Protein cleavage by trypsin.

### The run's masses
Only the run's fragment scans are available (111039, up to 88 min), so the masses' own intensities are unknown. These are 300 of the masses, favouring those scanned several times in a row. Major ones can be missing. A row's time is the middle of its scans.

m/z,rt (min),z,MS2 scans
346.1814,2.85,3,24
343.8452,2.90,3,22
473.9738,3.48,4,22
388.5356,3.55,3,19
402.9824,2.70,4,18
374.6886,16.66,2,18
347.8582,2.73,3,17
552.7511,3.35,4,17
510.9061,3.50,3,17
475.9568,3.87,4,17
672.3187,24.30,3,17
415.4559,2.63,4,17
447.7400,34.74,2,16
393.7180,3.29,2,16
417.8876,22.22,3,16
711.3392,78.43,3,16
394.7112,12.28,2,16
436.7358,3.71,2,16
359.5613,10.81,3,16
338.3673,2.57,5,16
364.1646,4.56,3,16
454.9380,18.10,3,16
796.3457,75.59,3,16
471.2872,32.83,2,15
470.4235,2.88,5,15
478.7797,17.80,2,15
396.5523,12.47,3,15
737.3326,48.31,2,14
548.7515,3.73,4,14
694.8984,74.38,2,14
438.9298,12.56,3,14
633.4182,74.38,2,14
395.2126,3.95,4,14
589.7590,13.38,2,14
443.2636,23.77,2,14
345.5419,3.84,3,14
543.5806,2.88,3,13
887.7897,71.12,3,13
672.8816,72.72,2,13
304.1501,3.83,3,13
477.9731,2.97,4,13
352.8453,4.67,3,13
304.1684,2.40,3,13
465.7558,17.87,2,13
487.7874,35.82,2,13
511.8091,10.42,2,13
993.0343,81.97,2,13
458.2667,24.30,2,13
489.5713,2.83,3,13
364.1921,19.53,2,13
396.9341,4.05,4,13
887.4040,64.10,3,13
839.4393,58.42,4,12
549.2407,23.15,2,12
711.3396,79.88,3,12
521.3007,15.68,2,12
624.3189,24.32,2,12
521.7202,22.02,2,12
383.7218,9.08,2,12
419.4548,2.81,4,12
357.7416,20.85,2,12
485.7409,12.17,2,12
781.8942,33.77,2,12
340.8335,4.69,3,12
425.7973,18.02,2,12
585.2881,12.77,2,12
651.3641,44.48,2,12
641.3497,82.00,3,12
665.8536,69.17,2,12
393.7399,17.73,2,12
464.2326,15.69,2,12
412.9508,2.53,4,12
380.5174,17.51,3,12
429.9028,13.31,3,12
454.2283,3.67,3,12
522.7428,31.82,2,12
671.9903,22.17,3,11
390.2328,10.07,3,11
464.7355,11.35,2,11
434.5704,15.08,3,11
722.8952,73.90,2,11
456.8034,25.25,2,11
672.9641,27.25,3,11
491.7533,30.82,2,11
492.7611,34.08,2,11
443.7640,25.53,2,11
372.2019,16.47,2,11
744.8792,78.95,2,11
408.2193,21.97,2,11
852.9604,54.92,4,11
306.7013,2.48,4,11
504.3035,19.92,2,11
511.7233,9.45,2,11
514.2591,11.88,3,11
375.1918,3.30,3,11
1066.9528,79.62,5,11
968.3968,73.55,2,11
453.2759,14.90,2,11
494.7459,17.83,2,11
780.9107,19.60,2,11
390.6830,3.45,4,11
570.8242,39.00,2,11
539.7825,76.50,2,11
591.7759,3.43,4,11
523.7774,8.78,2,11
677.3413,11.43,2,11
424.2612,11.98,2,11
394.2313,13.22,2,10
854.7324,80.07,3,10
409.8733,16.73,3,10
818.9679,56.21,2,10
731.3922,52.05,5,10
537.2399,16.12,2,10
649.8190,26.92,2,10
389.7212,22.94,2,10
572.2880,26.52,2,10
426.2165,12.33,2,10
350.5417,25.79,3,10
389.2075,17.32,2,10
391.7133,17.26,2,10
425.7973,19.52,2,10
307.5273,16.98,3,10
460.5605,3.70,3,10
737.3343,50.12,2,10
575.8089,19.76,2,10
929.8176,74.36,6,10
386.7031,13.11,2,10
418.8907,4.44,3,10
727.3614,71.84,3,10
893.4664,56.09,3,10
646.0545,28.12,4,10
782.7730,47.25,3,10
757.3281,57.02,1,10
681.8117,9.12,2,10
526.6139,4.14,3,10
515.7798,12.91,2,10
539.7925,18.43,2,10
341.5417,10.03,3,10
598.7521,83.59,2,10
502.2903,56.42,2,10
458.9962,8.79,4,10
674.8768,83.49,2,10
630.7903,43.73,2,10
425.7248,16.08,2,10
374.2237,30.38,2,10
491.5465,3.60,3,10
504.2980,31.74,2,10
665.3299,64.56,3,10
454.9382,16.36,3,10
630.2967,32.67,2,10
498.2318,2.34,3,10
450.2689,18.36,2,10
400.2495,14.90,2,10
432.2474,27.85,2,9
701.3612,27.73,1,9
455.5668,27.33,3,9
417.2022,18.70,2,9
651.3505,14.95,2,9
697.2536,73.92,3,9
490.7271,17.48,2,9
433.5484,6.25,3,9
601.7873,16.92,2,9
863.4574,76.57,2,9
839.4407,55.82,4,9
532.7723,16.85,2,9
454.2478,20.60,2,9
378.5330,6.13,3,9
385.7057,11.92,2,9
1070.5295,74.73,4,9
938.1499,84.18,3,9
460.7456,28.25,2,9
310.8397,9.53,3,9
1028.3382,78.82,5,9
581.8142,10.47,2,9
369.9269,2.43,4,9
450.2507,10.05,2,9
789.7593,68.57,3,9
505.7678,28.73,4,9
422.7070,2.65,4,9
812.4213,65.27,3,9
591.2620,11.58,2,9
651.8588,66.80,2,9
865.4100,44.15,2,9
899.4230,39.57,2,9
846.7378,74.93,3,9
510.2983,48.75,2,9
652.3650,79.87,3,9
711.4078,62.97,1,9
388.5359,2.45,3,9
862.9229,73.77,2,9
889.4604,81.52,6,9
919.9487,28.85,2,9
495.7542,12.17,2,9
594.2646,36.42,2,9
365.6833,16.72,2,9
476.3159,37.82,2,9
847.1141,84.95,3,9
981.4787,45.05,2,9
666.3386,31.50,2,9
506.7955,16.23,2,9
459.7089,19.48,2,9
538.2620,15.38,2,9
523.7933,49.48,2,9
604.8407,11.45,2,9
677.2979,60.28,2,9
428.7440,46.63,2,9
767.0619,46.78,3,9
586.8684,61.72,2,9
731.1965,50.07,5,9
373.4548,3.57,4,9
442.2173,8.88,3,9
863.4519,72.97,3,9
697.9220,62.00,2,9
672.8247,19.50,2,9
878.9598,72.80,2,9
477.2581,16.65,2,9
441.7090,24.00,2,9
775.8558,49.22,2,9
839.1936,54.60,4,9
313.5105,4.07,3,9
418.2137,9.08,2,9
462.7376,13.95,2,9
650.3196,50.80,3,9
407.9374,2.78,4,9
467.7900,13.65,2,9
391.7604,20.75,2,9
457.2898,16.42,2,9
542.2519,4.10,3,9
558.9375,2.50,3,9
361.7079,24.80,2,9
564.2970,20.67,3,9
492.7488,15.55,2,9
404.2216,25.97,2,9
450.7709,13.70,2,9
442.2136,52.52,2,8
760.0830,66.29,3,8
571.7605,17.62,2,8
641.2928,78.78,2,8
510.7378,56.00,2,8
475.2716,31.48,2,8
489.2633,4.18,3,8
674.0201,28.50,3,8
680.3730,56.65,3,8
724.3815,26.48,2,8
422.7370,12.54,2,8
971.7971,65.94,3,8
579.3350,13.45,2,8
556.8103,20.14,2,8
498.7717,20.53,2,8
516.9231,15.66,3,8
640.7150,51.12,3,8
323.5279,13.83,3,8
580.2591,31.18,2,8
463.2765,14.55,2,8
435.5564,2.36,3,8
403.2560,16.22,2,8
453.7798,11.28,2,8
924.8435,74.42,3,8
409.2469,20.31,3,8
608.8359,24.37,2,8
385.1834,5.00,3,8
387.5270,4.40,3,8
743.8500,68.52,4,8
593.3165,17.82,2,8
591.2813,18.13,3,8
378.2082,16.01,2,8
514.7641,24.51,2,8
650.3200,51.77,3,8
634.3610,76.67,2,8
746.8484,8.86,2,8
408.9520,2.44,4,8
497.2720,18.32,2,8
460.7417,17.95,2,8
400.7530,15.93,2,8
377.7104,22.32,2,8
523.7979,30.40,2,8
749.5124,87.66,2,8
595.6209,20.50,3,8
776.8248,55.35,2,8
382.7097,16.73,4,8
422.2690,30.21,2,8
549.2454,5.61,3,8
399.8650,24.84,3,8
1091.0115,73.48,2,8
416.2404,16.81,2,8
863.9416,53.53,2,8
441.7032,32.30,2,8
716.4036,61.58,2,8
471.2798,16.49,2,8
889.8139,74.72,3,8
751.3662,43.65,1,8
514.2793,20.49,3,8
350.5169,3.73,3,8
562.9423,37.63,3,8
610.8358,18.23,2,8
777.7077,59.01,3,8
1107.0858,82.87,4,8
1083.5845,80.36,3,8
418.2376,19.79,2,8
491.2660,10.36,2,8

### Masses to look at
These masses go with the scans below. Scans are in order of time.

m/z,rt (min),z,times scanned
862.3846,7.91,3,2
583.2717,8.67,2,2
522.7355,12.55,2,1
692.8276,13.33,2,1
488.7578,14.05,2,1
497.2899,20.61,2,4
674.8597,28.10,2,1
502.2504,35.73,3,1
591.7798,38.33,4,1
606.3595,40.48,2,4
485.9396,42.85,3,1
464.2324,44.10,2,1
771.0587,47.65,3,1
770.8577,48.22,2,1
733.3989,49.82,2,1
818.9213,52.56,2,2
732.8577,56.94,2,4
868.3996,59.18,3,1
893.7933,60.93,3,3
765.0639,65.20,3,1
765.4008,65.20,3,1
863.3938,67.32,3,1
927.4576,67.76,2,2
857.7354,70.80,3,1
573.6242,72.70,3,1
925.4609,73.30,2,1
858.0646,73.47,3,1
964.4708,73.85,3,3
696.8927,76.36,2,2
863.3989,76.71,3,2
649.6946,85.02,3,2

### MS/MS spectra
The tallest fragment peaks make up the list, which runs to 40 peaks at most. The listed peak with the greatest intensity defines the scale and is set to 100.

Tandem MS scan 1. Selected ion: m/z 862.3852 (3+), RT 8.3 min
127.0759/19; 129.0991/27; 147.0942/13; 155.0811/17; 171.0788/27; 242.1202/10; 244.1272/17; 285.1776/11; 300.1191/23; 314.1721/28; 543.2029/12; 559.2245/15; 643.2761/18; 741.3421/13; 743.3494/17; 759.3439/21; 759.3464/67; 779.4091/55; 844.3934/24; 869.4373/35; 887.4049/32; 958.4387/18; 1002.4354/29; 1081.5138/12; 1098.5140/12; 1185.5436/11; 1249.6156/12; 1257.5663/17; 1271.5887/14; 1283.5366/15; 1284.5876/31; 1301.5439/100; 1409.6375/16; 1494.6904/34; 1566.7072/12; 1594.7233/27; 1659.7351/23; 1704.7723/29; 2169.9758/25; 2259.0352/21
Interpreted peaks: -
Top candidate: no peptide assigned

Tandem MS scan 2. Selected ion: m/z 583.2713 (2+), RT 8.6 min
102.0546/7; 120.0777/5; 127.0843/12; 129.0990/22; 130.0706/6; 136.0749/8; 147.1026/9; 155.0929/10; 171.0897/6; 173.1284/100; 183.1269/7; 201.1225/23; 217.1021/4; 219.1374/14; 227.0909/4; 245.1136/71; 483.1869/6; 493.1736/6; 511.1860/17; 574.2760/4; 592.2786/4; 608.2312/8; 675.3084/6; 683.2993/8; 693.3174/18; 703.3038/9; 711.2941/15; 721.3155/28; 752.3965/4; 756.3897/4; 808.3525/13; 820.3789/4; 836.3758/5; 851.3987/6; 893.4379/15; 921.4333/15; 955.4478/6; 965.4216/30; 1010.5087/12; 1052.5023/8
Interpreted peaks:
* 102.05 = imm E
* 173.13 = a2
* 201.12 = b2
* 245.11 = y2
* 683.30 = a6
* 711.29 = b6
* 808.35 = b7
* 836.38 = y7
* 893.44 = a8
* 921.43 = b8
* 965.42 = y8
Top candidate: TVEEDHPIPE
Conf.: very strong, 99%
Lower-ranked matches: none in contention

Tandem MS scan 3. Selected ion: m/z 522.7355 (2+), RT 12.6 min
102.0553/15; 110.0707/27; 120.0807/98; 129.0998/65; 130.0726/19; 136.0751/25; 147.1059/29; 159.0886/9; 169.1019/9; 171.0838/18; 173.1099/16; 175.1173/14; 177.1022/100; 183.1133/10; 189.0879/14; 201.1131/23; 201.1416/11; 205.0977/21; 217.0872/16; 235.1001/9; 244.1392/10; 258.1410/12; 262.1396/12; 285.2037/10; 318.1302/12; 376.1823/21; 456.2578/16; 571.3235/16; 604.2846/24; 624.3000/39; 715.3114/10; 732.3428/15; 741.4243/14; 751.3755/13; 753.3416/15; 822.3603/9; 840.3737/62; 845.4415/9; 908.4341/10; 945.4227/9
Interpreted peaks:
* 102.06 = imm E
* 120.08 = imm F
* 177.10 = a2
* 205.10 = b2
* 262.14 = y2
* 318.13 = int SET
* 376.18 = y3
* 624.30 = y5
* 753.34 = y6
* 822.36 = y7-H2O
* 840.37 = y7
Top candidate: GFSETFNDK
Conf.: very strong, 99%
Lower-ranked matches: none in contention

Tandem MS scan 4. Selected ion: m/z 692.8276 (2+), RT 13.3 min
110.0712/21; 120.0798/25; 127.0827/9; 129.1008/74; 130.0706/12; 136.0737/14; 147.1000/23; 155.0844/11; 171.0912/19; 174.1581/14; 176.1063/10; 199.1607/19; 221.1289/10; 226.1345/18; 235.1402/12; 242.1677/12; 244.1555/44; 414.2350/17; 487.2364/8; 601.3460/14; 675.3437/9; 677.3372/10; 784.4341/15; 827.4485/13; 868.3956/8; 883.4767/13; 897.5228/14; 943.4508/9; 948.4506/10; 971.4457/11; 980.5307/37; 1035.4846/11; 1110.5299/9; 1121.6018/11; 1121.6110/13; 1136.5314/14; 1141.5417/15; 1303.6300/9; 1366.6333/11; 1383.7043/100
Interpreted peaks:
* 120.08 = imm F
* 129.10 = y1-H2O
* 221.13 = a2
* 948.45 = y8
* 1035.48 = y9
* 1136.53 = y10
Top candidate: FTTSTDDEIVEK
Conf.: strong, 90%
Lower-ranked matches: none in contention

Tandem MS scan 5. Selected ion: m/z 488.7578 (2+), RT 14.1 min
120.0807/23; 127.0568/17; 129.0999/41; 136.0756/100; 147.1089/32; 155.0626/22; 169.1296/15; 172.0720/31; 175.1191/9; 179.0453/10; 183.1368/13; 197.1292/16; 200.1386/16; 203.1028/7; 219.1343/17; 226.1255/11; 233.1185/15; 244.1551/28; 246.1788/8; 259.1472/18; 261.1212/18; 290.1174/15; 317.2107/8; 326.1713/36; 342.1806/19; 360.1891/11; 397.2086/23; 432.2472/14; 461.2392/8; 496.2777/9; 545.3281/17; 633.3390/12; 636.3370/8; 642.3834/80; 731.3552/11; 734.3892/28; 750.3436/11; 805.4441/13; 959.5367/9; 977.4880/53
Interpreted peaks:
* 136.08 = imm Y
* 172.07 = b2
* 246.18 = y2
* 326.17 = int PIN(deam)
* 397.21 = int PIN(deam)A
* 432.25 = y4
* 496.28 = int PIN(deam)AV
* 545.33 = y5
* 642.38 = y6
* 805.44 = y7
Top candidate: GNYPIN(deam)AVK
Conf.: strong, 95%
Lower-ranked matches: none in contention

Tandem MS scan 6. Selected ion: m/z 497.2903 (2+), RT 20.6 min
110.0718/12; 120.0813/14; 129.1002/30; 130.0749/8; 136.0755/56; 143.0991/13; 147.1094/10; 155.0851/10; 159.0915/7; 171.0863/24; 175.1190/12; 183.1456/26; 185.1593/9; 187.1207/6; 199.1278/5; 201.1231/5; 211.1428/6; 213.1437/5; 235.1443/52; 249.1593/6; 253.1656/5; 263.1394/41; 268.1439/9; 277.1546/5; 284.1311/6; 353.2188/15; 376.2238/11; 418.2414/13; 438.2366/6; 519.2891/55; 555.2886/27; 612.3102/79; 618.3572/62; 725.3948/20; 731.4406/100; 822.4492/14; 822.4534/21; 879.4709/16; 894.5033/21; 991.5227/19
Interpreted peaks:
* 136.08 = imm Y
* 175.12 = y1
* 201.12 = int VT
* 235.14 = a2
* 249.16 = int YL-CO
* 263.14 = b2
* 277.15 = int YL
* 376.22 = b3
* 418.24 = y4
* 519.29 = y5
* 618.36 = y6
* 731.44 = y7
* 894.50 = y8
Top candidate: VYLVTGVSR
Conf.: very strong, 99%
Lower-ranked matches: none in contention

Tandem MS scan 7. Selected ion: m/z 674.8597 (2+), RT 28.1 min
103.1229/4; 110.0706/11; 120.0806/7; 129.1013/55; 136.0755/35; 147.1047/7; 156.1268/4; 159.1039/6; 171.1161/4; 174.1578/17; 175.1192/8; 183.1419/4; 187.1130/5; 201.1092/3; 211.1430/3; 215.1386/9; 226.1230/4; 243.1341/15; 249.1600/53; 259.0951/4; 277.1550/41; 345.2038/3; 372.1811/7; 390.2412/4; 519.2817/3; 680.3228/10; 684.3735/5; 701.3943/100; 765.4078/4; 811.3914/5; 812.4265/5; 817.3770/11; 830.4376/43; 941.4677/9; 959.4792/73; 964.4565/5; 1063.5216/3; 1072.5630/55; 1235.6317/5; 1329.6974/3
Interpreted peaks:
* 136.08 = imm Y
* 175.12 = y1
* 215.14 = int IE-CO
* 243.13 = int IE
* 249.16 = a2
* 259.10 = int EE
* 277.16 = b2
* 390.24 = b3
* 519.28 = b4
* 684.37 = y6-NH3
* 701.39 = y6
* 812.43 = y7-H2O
* 830.44 = y7
* 941.47 = y8-H2O
* 959.48 = y8
* 1072.56 = y9
* 1235.63 = y10
Top candidate: LYIEEPTSQIR
Conf.: very strong, 99%
Lower-ranked matches: none in contention

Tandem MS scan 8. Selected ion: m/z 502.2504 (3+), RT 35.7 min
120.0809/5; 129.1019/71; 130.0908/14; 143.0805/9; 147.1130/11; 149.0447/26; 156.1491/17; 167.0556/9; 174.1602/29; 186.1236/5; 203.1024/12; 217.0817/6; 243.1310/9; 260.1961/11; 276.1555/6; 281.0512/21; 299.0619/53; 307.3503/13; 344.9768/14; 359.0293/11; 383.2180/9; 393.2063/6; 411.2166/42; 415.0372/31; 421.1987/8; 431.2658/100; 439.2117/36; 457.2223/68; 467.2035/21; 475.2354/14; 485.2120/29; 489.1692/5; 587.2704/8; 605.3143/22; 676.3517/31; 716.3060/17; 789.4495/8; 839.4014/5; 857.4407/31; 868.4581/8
Interpreted peaks:
* 129.10 = y1-H2O
* 147.11 = y1
* 276.16 = y2
* 587.27 = b5
* 605.31 = y5
* 676.35 = y6
* 716.31 = b6
Top candidate: DKEVDELASELEK
Conf.: strong, 90%
Lower-ranked matches: none in contention

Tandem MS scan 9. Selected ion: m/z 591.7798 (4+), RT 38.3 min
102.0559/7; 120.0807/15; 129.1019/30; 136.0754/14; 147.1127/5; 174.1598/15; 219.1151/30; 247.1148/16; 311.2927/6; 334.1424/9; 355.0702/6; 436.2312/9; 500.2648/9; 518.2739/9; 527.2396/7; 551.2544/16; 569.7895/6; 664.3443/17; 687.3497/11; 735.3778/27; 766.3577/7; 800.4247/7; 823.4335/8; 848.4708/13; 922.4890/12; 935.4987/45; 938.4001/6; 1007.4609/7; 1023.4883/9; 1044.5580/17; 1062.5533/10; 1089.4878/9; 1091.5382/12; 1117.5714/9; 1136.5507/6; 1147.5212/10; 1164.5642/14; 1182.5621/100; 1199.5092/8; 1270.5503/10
Interpreted peaks:
* 120.08 = imm F
* 129.10 = y1-H2O
* 136.08 = imm Y
* 147.11 = y1
* 334.14 = b5 2+
* 500.26 = y4-H2O
* 518.27 = y4
* 766.36 = b6
* 938.40 = b8
* 1023.49 = y8
* 1199.51 = b10
* 1270.55 = b11
Top candidate: HHQTYVN(deam)GFNAATEQFEELK
Conf.: strong, 85%
Lower-ranked matches: none in contention

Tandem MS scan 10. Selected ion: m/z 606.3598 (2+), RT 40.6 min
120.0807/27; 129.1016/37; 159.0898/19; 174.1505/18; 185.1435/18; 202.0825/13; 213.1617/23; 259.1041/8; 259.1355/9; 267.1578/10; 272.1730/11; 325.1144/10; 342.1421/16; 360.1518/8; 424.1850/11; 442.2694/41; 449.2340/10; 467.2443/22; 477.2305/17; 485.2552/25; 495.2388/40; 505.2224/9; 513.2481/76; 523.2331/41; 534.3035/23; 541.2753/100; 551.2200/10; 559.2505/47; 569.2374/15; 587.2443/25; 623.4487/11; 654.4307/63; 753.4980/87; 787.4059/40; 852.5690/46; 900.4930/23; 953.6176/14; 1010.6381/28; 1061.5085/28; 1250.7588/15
Interpreted peaks:
* 202.08 = b2
* 259.10 = b3
* 272.17 = y2
* 342.14 = b4-H2O
* 360.15 = b4
* 654.43 = y6
* 753.50 = y7
* 852.57 = y8
* 953.62 = y9
* 1010.64 = y10
Top candidate: SNGTVVLVGLPR
Conf.: very strong, 99%
Lower-ranked matches: none in contention

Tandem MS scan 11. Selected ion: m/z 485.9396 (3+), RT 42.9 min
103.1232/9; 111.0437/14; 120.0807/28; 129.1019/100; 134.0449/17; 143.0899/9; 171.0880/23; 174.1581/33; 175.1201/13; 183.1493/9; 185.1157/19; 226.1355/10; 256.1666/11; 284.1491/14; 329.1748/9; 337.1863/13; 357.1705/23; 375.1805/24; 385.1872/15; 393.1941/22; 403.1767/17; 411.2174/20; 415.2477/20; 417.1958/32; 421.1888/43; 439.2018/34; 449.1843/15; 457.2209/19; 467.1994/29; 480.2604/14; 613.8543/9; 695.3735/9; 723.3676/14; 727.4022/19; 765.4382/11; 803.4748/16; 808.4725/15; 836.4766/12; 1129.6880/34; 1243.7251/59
Interpreted peaks:
* 120.08 = imm F
* 175.12 = y1
* 415.25 = y11 3+
* 480.26 = y4
* 613.85 = y11-NH3 2+
* 803.47 = y7
* 1129.69 = y10
* 1243.73 = y11
Top candidate: DPNGIRPLLFGTR
Conf.: strong, 90%
Lower-ranked matches: none in contention

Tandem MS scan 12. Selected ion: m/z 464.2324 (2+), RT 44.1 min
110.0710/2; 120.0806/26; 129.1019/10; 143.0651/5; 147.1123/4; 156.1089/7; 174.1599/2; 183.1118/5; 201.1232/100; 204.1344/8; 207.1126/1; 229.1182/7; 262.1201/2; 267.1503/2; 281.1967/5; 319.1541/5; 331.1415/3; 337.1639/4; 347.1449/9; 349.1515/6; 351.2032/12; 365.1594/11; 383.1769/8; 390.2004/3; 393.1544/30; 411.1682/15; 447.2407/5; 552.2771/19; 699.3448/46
Interpreted peaks:
* 120.08 = imm F
* 129.10 = y1-H2O
* 147.11 = y1
* 201.12 = a2
* 204.13 = y2
* 229.12 = b2
* 262.12 = int NF
* 331.14 = int FSN-H2O
* 349.15 = int FSN
* 351.20 = y3
* 552.28 = y5
* 699.34 = y6
Top candidate: DIFSNFGK
Conf.: strong, 90%
Lower-ranked matches: none in contention

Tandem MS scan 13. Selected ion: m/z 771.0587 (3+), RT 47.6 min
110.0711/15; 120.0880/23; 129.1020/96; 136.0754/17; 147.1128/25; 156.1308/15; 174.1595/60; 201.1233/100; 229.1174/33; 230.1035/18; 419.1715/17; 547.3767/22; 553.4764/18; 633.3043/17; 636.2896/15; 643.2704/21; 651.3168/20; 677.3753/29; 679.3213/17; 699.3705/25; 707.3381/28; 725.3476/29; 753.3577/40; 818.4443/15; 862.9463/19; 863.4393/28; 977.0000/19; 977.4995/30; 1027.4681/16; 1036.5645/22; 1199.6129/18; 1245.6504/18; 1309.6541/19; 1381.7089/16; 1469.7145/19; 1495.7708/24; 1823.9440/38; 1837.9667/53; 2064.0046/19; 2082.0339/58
Interpreted peaks:
* 110.07 = imm H
* 129.10 = y1-H2O
* 147.11 = y1
* 201.12 = a2
* 229.12 = b2
* 633.30 = b11 2+
* 862.95 = y15 2+
* 977.00 = y17 2+
* 977.50 = y17 2+ 13C
* 1823.94 = y16
* 2064.00 = y18-H2O
* 2082.03 = y18
Top candidate: DLEEVNDLHSLDKDLLQDAK isolated at M+1
Conf.: strong, 85%
Lower-ranked matches: none in contention

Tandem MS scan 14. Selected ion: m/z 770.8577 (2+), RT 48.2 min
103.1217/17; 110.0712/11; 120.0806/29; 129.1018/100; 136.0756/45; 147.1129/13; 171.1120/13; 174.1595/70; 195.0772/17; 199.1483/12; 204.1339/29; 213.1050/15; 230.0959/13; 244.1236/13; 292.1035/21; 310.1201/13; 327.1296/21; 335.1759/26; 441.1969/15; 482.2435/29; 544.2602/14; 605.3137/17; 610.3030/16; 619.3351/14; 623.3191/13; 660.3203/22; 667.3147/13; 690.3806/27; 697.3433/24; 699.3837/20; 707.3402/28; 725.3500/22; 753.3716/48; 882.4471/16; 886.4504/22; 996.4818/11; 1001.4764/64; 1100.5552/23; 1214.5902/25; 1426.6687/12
Interpreted peaks:
* 120.08 = imm F
* 129.10 = y1-H2O
* 136.08 = imm Y
* 147.11 = y1
* 195.08 = b2-NH3
* 204.13 = y2
* 327.13 = b3
* 335.18 = y3
* 482.24 = y4
* 610.30 = y5
* 886.45 = y7
* 1001.48 = y8
* 1100.56 = y9
* 1214.59 = y10
* 1426.67 = y12
Top candidate: NPDNVDLYQFMGK
Conf.: very strong, 99%
Lower-ranked matches: none in contention

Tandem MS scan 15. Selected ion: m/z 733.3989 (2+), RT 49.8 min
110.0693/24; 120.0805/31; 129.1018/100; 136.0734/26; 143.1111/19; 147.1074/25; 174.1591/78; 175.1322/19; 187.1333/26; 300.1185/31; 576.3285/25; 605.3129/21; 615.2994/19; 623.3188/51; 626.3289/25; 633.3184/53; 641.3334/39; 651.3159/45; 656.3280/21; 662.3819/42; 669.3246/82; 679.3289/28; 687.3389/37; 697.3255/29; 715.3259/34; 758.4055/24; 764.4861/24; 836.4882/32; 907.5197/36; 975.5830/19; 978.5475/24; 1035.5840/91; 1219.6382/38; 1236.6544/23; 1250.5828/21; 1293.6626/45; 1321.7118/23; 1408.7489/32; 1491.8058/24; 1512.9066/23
Interpreted peaks:
* 120.08 = imm F
* 129.10 = y1-H2O
* 300.12 = b3-H2O
* 576.33 = y5
* 836.49 = y7
* 907.52 = y8
* 978.55 = y9
* 1035.58 = y10
Top candidate: ESTIGAAFLSQTIK
Conf.: strong, 90%
Lower-ranked matches: none in contention

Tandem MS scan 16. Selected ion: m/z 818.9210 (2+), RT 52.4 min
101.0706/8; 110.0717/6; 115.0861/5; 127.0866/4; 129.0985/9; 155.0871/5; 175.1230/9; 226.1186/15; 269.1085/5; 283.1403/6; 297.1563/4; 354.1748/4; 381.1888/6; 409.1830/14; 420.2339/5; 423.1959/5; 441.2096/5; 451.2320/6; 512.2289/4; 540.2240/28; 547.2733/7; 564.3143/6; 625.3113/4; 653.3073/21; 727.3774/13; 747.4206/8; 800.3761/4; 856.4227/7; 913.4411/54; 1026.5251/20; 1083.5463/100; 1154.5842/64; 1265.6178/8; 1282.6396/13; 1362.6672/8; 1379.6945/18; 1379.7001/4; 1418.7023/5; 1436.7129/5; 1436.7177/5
Interpreted peaks:
* 101.07 = imm Q
* 226.12 = int PQ
* 283.14 = int GPQ
* 297.16 = int PQA
* 354.17 = int GPQA
* 451.23 = y3
* 564.31 = y4
* 727.38 = y5
* 856.42 = y6
* 913.44 = y7
* 1026.53 = y8
* 1083.55 = y9
* 1154.58 = y10
* 1265.62 = y11-NH3
* 1282.64 = y11
* 1362.67 = y12-NH3
* 1379.69 = y12
* 1418.70 = y13-H2O
* 1436.72 = y13
Top candidate: LSGPQAGLGEYLFER
Conf.: very strong, 99%
Lower-ranked matches: none in contention

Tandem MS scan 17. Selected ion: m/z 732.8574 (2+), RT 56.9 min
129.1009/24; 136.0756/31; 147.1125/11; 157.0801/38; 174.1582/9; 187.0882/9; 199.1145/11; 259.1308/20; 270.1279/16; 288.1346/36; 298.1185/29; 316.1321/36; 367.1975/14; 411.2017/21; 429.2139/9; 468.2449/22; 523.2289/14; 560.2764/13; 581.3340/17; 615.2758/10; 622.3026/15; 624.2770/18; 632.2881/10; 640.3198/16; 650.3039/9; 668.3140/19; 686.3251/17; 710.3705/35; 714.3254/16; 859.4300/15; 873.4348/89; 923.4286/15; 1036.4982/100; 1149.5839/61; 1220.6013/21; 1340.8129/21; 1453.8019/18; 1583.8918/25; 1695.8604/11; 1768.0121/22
Interpreted peaks:
* 129.10 = y1-H2O
* 136.08 = imm Y
* 147.11 = y1
* 288.13 = a2
* 298.12 = b2-H2O
* 316.13 = b2
* 367.20 = y3
* 411.20 = b3-H2O
* 429.21 = b3
* 468.24 = y4
* 581.33 = y5
* 710.37 = y6
* 873.43 = y7
* 1036.50 = y8
* 1149.58 = y9
Top candidate: EWLYYELTGYK
Conf.: very strong, 99%
Lower-ranked matches: none in contention

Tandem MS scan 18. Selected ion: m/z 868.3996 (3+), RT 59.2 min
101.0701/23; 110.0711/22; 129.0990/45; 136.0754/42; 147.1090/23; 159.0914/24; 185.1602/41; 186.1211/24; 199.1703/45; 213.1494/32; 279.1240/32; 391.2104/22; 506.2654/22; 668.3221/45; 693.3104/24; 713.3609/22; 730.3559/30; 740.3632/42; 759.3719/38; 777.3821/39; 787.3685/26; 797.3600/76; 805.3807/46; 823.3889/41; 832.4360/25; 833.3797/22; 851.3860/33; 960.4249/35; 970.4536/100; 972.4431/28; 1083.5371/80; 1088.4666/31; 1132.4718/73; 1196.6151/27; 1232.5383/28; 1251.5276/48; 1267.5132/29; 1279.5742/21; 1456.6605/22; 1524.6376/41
Interpreted peaks:
* 101.07 = imm Q
* 110.07 = imm H
* 136.08 = imm Y
* 506.27 = y4
* 668.32 = b6
* 740.36 = y6
* 797.36 = b7
* 960.42 = b8
* 970.45 = y8
* 1083.54 = y9
* 1132.47 = b10
* 1196.62 = y10
Top candidate: M(ox)VHNGIEYGDM(ox)QLITEAYDIMK
Conf.: strong, 90%
Lower-ranked matches: none in contention

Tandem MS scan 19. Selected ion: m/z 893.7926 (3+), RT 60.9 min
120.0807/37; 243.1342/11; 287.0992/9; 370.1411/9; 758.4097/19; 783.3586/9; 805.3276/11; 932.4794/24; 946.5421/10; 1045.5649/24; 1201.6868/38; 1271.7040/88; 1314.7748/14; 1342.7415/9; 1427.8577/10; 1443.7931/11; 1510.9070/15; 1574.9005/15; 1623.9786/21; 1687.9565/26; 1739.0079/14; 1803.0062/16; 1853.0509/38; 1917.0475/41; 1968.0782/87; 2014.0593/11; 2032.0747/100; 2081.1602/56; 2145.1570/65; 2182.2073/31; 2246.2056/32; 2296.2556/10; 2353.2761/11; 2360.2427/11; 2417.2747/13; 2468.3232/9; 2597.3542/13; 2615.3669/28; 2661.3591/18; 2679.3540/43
Interpreted peaks: -
Top candidate: none found

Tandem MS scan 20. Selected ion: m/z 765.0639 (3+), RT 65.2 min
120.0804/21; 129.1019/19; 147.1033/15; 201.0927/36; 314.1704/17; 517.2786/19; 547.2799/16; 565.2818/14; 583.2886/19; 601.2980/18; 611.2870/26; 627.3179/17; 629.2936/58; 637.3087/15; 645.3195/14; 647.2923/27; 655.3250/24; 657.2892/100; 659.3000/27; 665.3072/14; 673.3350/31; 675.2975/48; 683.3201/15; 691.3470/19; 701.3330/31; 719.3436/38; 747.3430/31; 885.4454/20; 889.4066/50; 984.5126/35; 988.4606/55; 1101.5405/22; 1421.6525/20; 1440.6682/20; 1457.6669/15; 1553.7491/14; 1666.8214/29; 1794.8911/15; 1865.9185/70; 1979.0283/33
Interpreted peaks:
* 314.17 = b3
* 611.29 = y10-NH3 2+
* 659.30 = y5
* 889.41 = y7
* 988.46 = y8
* 1101.54 = y9
* 1440.67 = y12
* 1553.75 = y13
* 1666.82 = y14
* 1794.89 = y15
* 1865.92 = y16
* 1979.03 = y17
Top candidate: EALLAQLLSDHIVTEPEEER isolated at M+1
Conf.: very strong, 99%
Lower-ranked matches: none in contention

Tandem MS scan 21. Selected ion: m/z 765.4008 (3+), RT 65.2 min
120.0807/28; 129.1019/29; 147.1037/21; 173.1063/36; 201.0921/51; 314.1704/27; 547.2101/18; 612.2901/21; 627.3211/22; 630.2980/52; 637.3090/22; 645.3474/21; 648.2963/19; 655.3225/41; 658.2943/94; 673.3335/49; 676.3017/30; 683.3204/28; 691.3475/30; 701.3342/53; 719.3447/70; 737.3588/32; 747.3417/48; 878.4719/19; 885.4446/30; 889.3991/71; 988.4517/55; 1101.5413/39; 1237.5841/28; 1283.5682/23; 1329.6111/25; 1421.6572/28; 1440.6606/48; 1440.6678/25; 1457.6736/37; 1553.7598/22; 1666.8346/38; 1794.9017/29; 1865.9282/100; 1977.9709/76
Interpreted peaks:
* 314.17 = b3
* 889.40 = y7
* 988.45 = y8
* 1101.54 = y9
* 1440.66 = y12
* 1553.76 = y13
* 1666.83 = y14
* 1794.90 = y15
* 1865.93 = y16
Top candidate: EALLAQLLSDHIVTEPEEER isolated at M+2
Conf.: strong, 90%
Lower-ranked matches: none in contention

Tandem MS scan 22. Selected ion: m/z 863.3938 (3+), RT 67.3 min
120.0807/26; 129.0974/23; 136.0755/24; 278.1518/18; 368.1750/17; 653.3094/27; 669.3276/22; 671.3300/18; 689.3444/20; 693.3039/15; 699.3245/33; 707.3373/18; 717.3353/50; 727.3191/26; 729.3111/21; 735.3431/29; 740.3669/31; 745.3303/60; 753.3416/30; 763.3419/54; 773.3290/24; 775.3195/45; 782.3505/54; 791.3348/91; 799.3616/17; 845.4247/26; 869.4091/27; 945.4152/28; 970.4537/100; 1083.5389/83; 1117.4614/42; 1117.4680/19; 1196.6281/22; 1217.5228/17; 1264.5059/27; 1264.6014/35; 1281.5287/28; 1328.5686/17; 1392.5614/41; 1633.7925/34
Relative to scan 18, this peptide measures about 15.02 Da lighter. The peaks in common include scan 18's y6, y8, y9 and y10. Shifted by that mass: that scan's b6 to 653.31, b7 to 782.35, b8 to 945.42, b10 to 1117.46.
Interpreted peaks:
* 136.08 = imm Y
* 278.15 = y2
* 368.18 = b3
* 653.31 = b6
* 669.33 = y5
* 740.37 = y6
* 782.35 = b7
* 869.41 = y7
* 945.42 = b8
* 970.45 = y8
* 1083.54 = y9
* 1117.46 = b10
* 1196.63 = y10
* 1264.51 = b11
* 1392.56 = b12
Top candidate: MVHN(deam)GIEYGDM(ox)QLITEAYDIMK
Conf.: strong, 95%
Lower-ranked matches: none in contention

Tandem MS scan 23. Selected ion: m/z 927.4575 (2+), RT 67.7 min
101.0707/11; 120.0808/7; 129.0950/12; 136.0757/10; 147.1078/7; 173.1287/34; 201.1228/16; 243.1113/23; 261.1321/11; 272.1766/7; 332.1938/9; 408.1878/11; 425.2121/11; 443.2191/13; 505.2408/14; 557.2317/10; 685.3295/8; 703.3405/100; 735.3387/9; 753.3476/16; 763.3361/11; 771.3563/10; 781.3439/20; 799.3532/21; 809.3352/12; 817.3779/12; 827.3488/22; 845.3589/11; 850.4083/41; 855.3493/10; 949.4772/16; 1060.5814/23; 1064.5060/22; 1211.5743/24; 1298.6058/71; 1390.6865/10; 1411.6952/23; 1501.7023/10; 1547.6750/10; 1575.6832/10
Interpreted peaks:
* 101.07 = imm Q
* 120.08 = imm F
* 173.13 = a2
* 201.12 = b2
* 425.21 = b5-H2O
* 505.24 = y4
* 557.23 = int PTGWD
* 685.33 = y6-H2O
* 703.34 = y6
* 850.41 = y7
* 949.48 = y8
* 1064.51 = y9
* 1211.57 = y10
* 1298.61 = y11
* 1411.70 = y12
Top candidate: SIGGQISFDVFPTGWDK
Conf.: very strong, 99%
Lower-ranked matches: none in contention

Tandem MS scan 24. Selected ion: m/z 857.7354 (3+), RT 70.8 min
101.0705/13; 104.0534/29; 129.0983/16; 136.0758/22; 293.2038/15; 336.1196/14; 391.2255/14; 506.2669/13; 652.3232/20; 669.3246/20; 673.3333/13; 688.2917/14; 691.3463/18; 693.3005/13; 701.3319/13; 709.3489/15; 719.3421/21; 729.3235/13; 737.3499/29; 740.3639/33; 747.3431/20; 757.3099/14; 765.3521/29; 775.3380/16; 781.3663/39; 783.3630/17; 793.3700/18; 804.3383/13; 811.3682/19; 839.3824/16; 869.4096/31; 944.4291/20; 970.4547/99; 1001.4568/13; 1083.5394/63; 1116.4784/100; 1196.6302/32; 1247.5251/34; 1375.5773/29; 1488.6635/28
Compared with scan 18, the neutral mass is about 31.99 Da lighter. Shared peaks include scan 18's y4, y6, y8, y9 and y10.
Interpreted peaks:
* 101.07 = imm Q
* 104.05 = imm M
* 136.08 = imm Y
* 336.12 = int YGD
* 506.27 = y4
* 652.32 = b6
* 669.32 = y5
* 688.29 = b12 2+
* 740.36 = y6
* 781.37 = b7
* 869.41 = y7
* 944.43 = b8
* 970.45 = y8
* 1001.46 = b9
* 1083.54 = y9
* 1116.48 = b10
* 1196.63 = y10
* 1247.53 = b11
* 1375.58 = b12
* 1488.66 = b13
Top candidate: MVHNGIEYGDMQLITEAYDIMK
Conf.: very strong, 99%
Lower-ranked matches: none in contention

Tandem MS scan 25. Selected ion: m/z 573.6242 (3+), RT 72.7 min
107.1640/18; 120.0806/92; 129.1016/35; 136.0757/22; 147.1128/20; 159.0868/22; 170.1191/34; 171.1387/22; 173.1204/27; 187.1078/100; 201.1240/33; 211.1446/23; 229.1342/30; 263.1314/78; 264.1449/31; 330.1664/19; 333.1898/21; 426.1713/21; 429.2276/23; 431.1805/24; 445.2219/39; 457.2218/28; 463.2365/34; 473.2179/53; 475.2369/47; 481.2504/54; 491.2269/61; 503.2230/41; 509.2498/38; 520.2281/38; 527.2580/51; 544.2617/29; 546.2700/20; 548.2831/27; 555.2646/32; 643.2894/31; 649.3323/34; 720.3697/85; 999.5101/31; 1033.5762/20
Interpreted peaks:
* 129.10 = y1-H2O
* 147.11 = y1
* 187.11 = a2
* 330.17 = int TDI
* 333.19 = y2
* 431.18 = b4
* 503.22 = int TSQW
* 544.26 = b5
* 548.28 = y4
* 649.33 = y5
* 720.37 = y6
* 999.51 = b9
Top candidate: DVTDIVENIATSQWK
Conf.: very strong, 99%
Lower-ranked matches: none in contention

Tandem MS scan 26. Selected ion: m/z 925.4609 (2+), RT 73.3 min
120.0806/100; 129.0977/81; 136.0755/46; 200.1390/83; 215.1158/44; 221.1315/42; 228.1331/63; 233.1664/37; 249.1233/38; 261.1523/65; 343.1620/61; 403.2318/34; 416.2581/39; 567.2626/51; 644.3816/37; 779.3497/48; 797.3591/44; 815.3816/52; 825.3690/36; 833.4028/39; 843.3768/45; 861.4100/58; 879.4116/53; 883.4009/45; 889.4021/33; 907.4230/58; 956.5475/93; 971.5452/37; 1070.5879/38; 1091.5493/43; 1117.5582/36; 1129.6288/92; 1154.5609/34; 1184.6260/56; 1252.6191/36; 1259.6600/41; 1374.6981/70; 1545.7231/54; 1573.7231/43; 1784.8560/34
Interpreted peaks:
* 416.26 = y4
* 971.55 = y9
* 1545.72 = b14
Top candidate: VDLM(ox)DEGTDVIDILAGR isolated at M+2
Conf.: moderate, 80%
Lower-ranked matches: none in contention

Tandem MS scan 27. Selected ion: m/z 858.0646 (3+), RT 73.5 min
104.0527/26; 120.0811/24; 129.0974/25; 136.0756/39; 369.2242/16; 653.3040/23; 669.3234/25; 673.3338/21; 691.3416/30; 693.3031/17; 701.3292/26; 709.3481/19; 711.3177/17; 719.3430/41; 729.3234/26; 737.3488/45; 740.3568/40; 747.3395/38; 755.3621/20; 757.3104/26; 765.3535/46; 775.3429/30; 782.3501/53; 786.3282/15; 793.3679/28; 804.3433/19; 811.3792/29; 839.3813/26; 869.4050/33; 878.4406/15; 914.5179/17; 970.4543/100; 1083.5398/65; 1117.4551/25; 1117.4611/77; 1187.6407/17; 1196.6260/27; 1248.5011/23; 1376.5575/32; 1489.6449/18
Relative to scan 24, the neutral mass is about 0.99 Da heavier. Shared peaks include scan 24's y5, y6, y7, y8, y9 and y10. Shifted by that mass: scan 24's b6 to 653.30, b7 to 782.35, b10 to 1117.46, b11 to 1248.50, b12 to 1376.56.
Interpreted peaks:
* 104.05 = imm M
* 136.08 = imm Y
* 653.30 = b6
* 669.32 = y5
* 740.36 = y6
* 782.35 = b7
* 869.41 = y7
* 970.45 = y8
* 1083.54 = y9
* 1117.46 = b10
* 1196.63 = y10
* 1248.50 = b11
* 1376.56 = b12
* 1489.64 = b13
Top candidate: MVHN(deam)GIEYGDMQLITEAYDIMK
Conf.: strong, 85%
Lower-ranked matches: none in contention

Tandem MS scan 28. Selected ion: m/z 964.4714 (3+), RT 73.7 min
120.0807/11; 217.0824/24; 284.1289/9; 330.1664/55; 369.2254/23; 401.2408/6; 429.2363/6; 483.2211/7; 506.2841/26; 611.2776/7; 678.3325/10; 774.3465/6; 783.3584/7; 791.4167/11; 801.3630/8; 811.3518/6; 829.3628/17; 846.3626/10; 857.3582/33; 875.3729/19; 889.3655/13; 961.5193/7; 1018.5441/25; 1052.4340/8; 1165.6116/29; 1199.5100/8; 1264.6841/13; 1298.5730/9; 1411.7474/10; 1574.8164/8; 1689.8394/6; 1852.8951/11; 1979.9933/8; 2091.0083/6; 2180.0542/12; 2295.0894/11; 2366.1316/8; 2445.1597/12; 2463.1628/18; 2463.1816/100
Interpreted peaks:
* 120.08 = imm F
* 217.08 = b2
* 330.17 = b3
* 369.23 = y3
* 401.24 = a4
* 429.24 = b4
* 483.22 = int PADAQ
* 506.28 = y4
* 611.28 = int PADAQQ
* 678.33 = y6
* 791.42 = y7
* 961.52 = y9
* 1018.54 = y10
* 1165.61 = y11
* 1264.68 = y12
* 1411.75 = y13
* 1574.82 = y14
* 1689.84 = y15
* 1852.90 = y16
* 2091.01 = y18-H2O
* 2180.05 = y19
* 2295.09 = y20
* 2366.13 = y21
* 2445.16 = y22-H2O
* 2463.18 = y22
Top candidate: TDLVPADAQQYDYFVFGGILGDHPPR
Conf.: very strong, 99%
Lower-ranked matches: none in contention

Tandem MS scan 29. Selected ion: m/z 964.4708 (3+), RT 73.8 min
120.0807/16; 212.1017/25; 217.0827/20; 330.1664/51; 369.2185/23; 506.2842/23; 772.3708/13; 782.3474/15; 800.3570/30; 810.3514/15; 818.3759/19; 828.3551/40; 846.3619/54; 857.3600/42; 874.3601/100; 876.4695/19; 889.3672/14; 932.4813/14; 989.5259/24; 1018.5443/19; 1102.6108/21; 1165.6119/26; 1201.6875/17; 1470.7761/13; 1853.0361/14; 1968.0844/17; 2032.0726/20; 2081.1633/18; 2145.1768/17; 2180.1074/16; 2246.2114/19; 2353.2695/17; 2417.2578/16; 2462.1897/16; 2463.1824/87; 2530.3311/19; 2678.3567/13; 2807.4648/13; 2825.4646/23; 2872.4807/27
Same precursor as scan 28 and at about the same time. Shared peaks include scan 28's b2, b3, y4, y10, y11 and y22.
Interpreted peaks:
* 120.08 = imm F
* 217.08 = b2
* 330.17 = b3
* 506.28 = y4
* 1018.54 = y10
* 1165.61 = y11
* 2463.18 = y22
Top candidate: TDLVPADAQQYDYFVFGGILGDHPPR
Conf.: strong, 90%
Lower-ranked matches: none in contention

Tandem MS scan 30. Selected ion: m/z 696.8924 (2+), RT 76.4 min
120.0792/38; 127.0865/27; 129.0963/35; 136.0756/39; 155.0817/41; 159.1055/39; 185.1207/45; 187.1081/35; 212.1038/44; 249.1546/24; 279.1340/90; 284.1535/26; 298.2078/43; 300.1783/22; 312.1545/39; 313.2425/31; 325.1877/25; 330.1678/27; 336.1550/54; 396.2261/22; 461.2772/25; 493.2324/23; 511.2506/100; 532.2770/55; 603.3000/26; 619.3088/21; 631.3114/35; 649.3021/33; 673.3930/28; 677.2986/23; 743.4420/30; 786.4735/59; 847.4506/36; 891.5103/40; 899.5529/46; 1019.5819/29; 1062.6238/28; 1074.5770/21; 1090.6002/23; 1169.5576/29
Interpreted peaks:
* 136.08 = imm Y
* 279.13 = y2
* 336.16 = y3
* 461.28 = b4
* 532.28 = y5
* 619.31 = y6
Top candidate: ALLYVITSPVGPY
Conf.: very strong, 99%
Lower-ranked matches: none in contention

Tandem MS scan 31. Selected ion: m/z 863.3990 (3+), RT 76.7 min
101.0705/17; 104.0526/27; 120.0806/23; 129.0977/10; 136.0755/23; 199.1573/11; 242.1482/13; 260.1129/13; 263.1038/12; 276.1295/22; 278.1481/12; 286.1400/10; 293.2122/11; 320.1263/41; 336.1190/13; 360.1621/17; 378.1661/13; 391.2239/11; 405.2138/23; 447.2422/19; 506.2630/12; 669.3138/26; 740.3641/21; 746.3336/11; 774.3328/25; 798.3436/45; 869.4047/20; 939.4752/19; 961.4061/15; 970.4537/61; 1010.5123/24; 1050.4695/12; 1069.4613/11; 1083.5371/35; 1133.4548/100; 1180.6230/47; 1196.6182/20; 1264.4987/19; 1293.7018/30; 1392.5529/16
The same precursor as scan 22, but 9 min later. A modification may sit on another residue here, which would move the fragments between the two sites. Shared peaks include scan 22's b11, b12, y6, y7, y8, y9 and y10.
Interpreted peaks:
* 101.07 = imm Q
* 104.05 = imm M
* 136.08 = imm Y
* 242.15 = int QL
* 286.14 = int N(deam)GI
* 336.12 = int YGD
* 506.26 = y4
* 740.36 = y6
* 798.34 = b7
* 869.40 = y7
* 961.41 = b8
* 970.45 = y8
* 1069.46 = b10-CH4SO
* 1083.54 = y9
* 1133.45 = b10
* 1196.62 = y10
* 1264.50 = b11
* 1392.55 = b12
Top candidate: M(ox)VHN(deam)GIEYGDMQLITEAYDIMK
Conf.: strong, 90%
Lower-ranked matches: none in contention

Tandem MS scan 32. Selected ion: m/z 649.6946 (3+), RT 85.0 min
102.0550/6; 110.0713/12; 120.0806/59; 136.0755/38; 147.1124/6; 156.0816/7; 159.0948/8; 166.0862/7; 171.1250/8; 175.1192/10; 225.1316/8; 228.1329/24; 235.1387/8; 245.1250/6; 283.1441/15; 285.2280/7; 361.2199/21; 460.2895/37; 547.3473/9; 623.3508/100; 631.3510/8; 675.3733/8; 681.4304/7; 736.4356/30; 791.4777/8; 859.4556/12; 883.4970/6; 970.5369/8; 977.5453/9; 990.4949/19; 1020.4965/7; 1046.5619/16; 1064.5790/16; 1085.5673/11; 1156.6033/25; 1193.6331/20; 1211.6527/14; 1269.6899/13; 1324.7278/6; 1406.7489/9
Interpreted peaks:
* 110.07 = imm H
* 120.08 = imm F
* 136.08 = imm Y
* 175.12 = y1
* 228.13 = b2
* 245.13 = y2-NH3
* 361.22 = y3
* 460.29 = y4
* 623.35 = y5
* 736.44 = y6
* 791.48 = b7
* 883.50 = y7
* 970.54 = y8
* 977.55 = b9
* 1046.56 = b10-H2O
* 1064.58 = b10
* 1085.57 = y9
* 1156.60 = y10
* 1193.63 = b11-H2O
* 1211.65 = b11
* 1269.69 = y11
* 1324.73 = b12
* 1406.75 = y12
Top candidate: LNLLSHLADSFIYVVSR
Conf.: very strong, 99%
Lower-ranked matches: none in contention

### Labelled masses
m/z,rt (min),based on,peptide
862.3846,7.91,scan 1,not assigned
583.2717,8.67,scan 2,TVEEDHPIPE
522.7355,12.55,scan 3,GFSETFNDK
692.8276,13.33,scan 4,FTTSTDDEIVEK
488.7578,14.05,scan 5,GNYPIN(deam)AVK
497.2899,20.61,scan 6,VYLVTGVSR
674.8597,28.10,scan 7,LYIEEPTSQIR
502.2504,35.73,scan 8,DKEVDELASELEK
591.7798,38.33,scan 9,HHQTYVN(deam)GFNAATEQFEELK
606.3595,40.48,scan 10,SNGTVVLVGLPR
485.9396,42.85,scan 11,DPNGIRPLLFGTR
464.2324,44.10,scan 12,DIFSNFGK
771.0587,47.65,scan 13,DLEEVNDLHSLDKDLLQDAK isolated at M+1
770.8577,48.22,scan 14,NPDNVDLYQFMGK
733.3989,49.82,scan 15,ESTIGAAFLSQTIK
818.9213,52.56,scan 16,LSGPQAGLGEYLFER
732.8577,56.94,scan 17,EWLYYELTGYK
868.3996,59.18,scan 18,M(ox)VHNGIEYGDM(ox)QLITEAYDIMK
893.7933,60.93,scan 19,not assigned
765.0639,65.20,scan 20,EALLAQLLSDHIVTEPEEER isolated at M+1
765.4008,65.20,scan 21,EALLAQLLSDHIVTEPEEER isolated at M+2
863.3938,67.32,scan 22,MVHN(deam)GIEYGDM(ox)QLITEAYDIMK
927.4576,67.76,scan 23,SIGGQISFDVFPTGWDK
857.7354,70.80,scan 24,MVHNGIEYGDMQLITEAYDIMK
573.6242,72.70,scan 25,DVTDIVENIATSQWK
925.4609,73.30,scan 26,VDLM(ox)DEGTDVIDILAGR isolated at M+2 (uncertain)
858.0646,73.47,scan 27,MVHN(deam)GIEYGDMQLITEAYDIMK
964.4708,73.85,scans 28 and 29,TDLVPADAQQYDYFVFGGILGDHPPR
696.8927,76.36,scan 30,ALLYVITSPVGPY
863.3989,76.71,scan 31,M(ox)VHN(deam)GIEYGDMQLITEAYDIMK
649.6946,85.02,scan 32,LNLLSHLADSFIYVVSR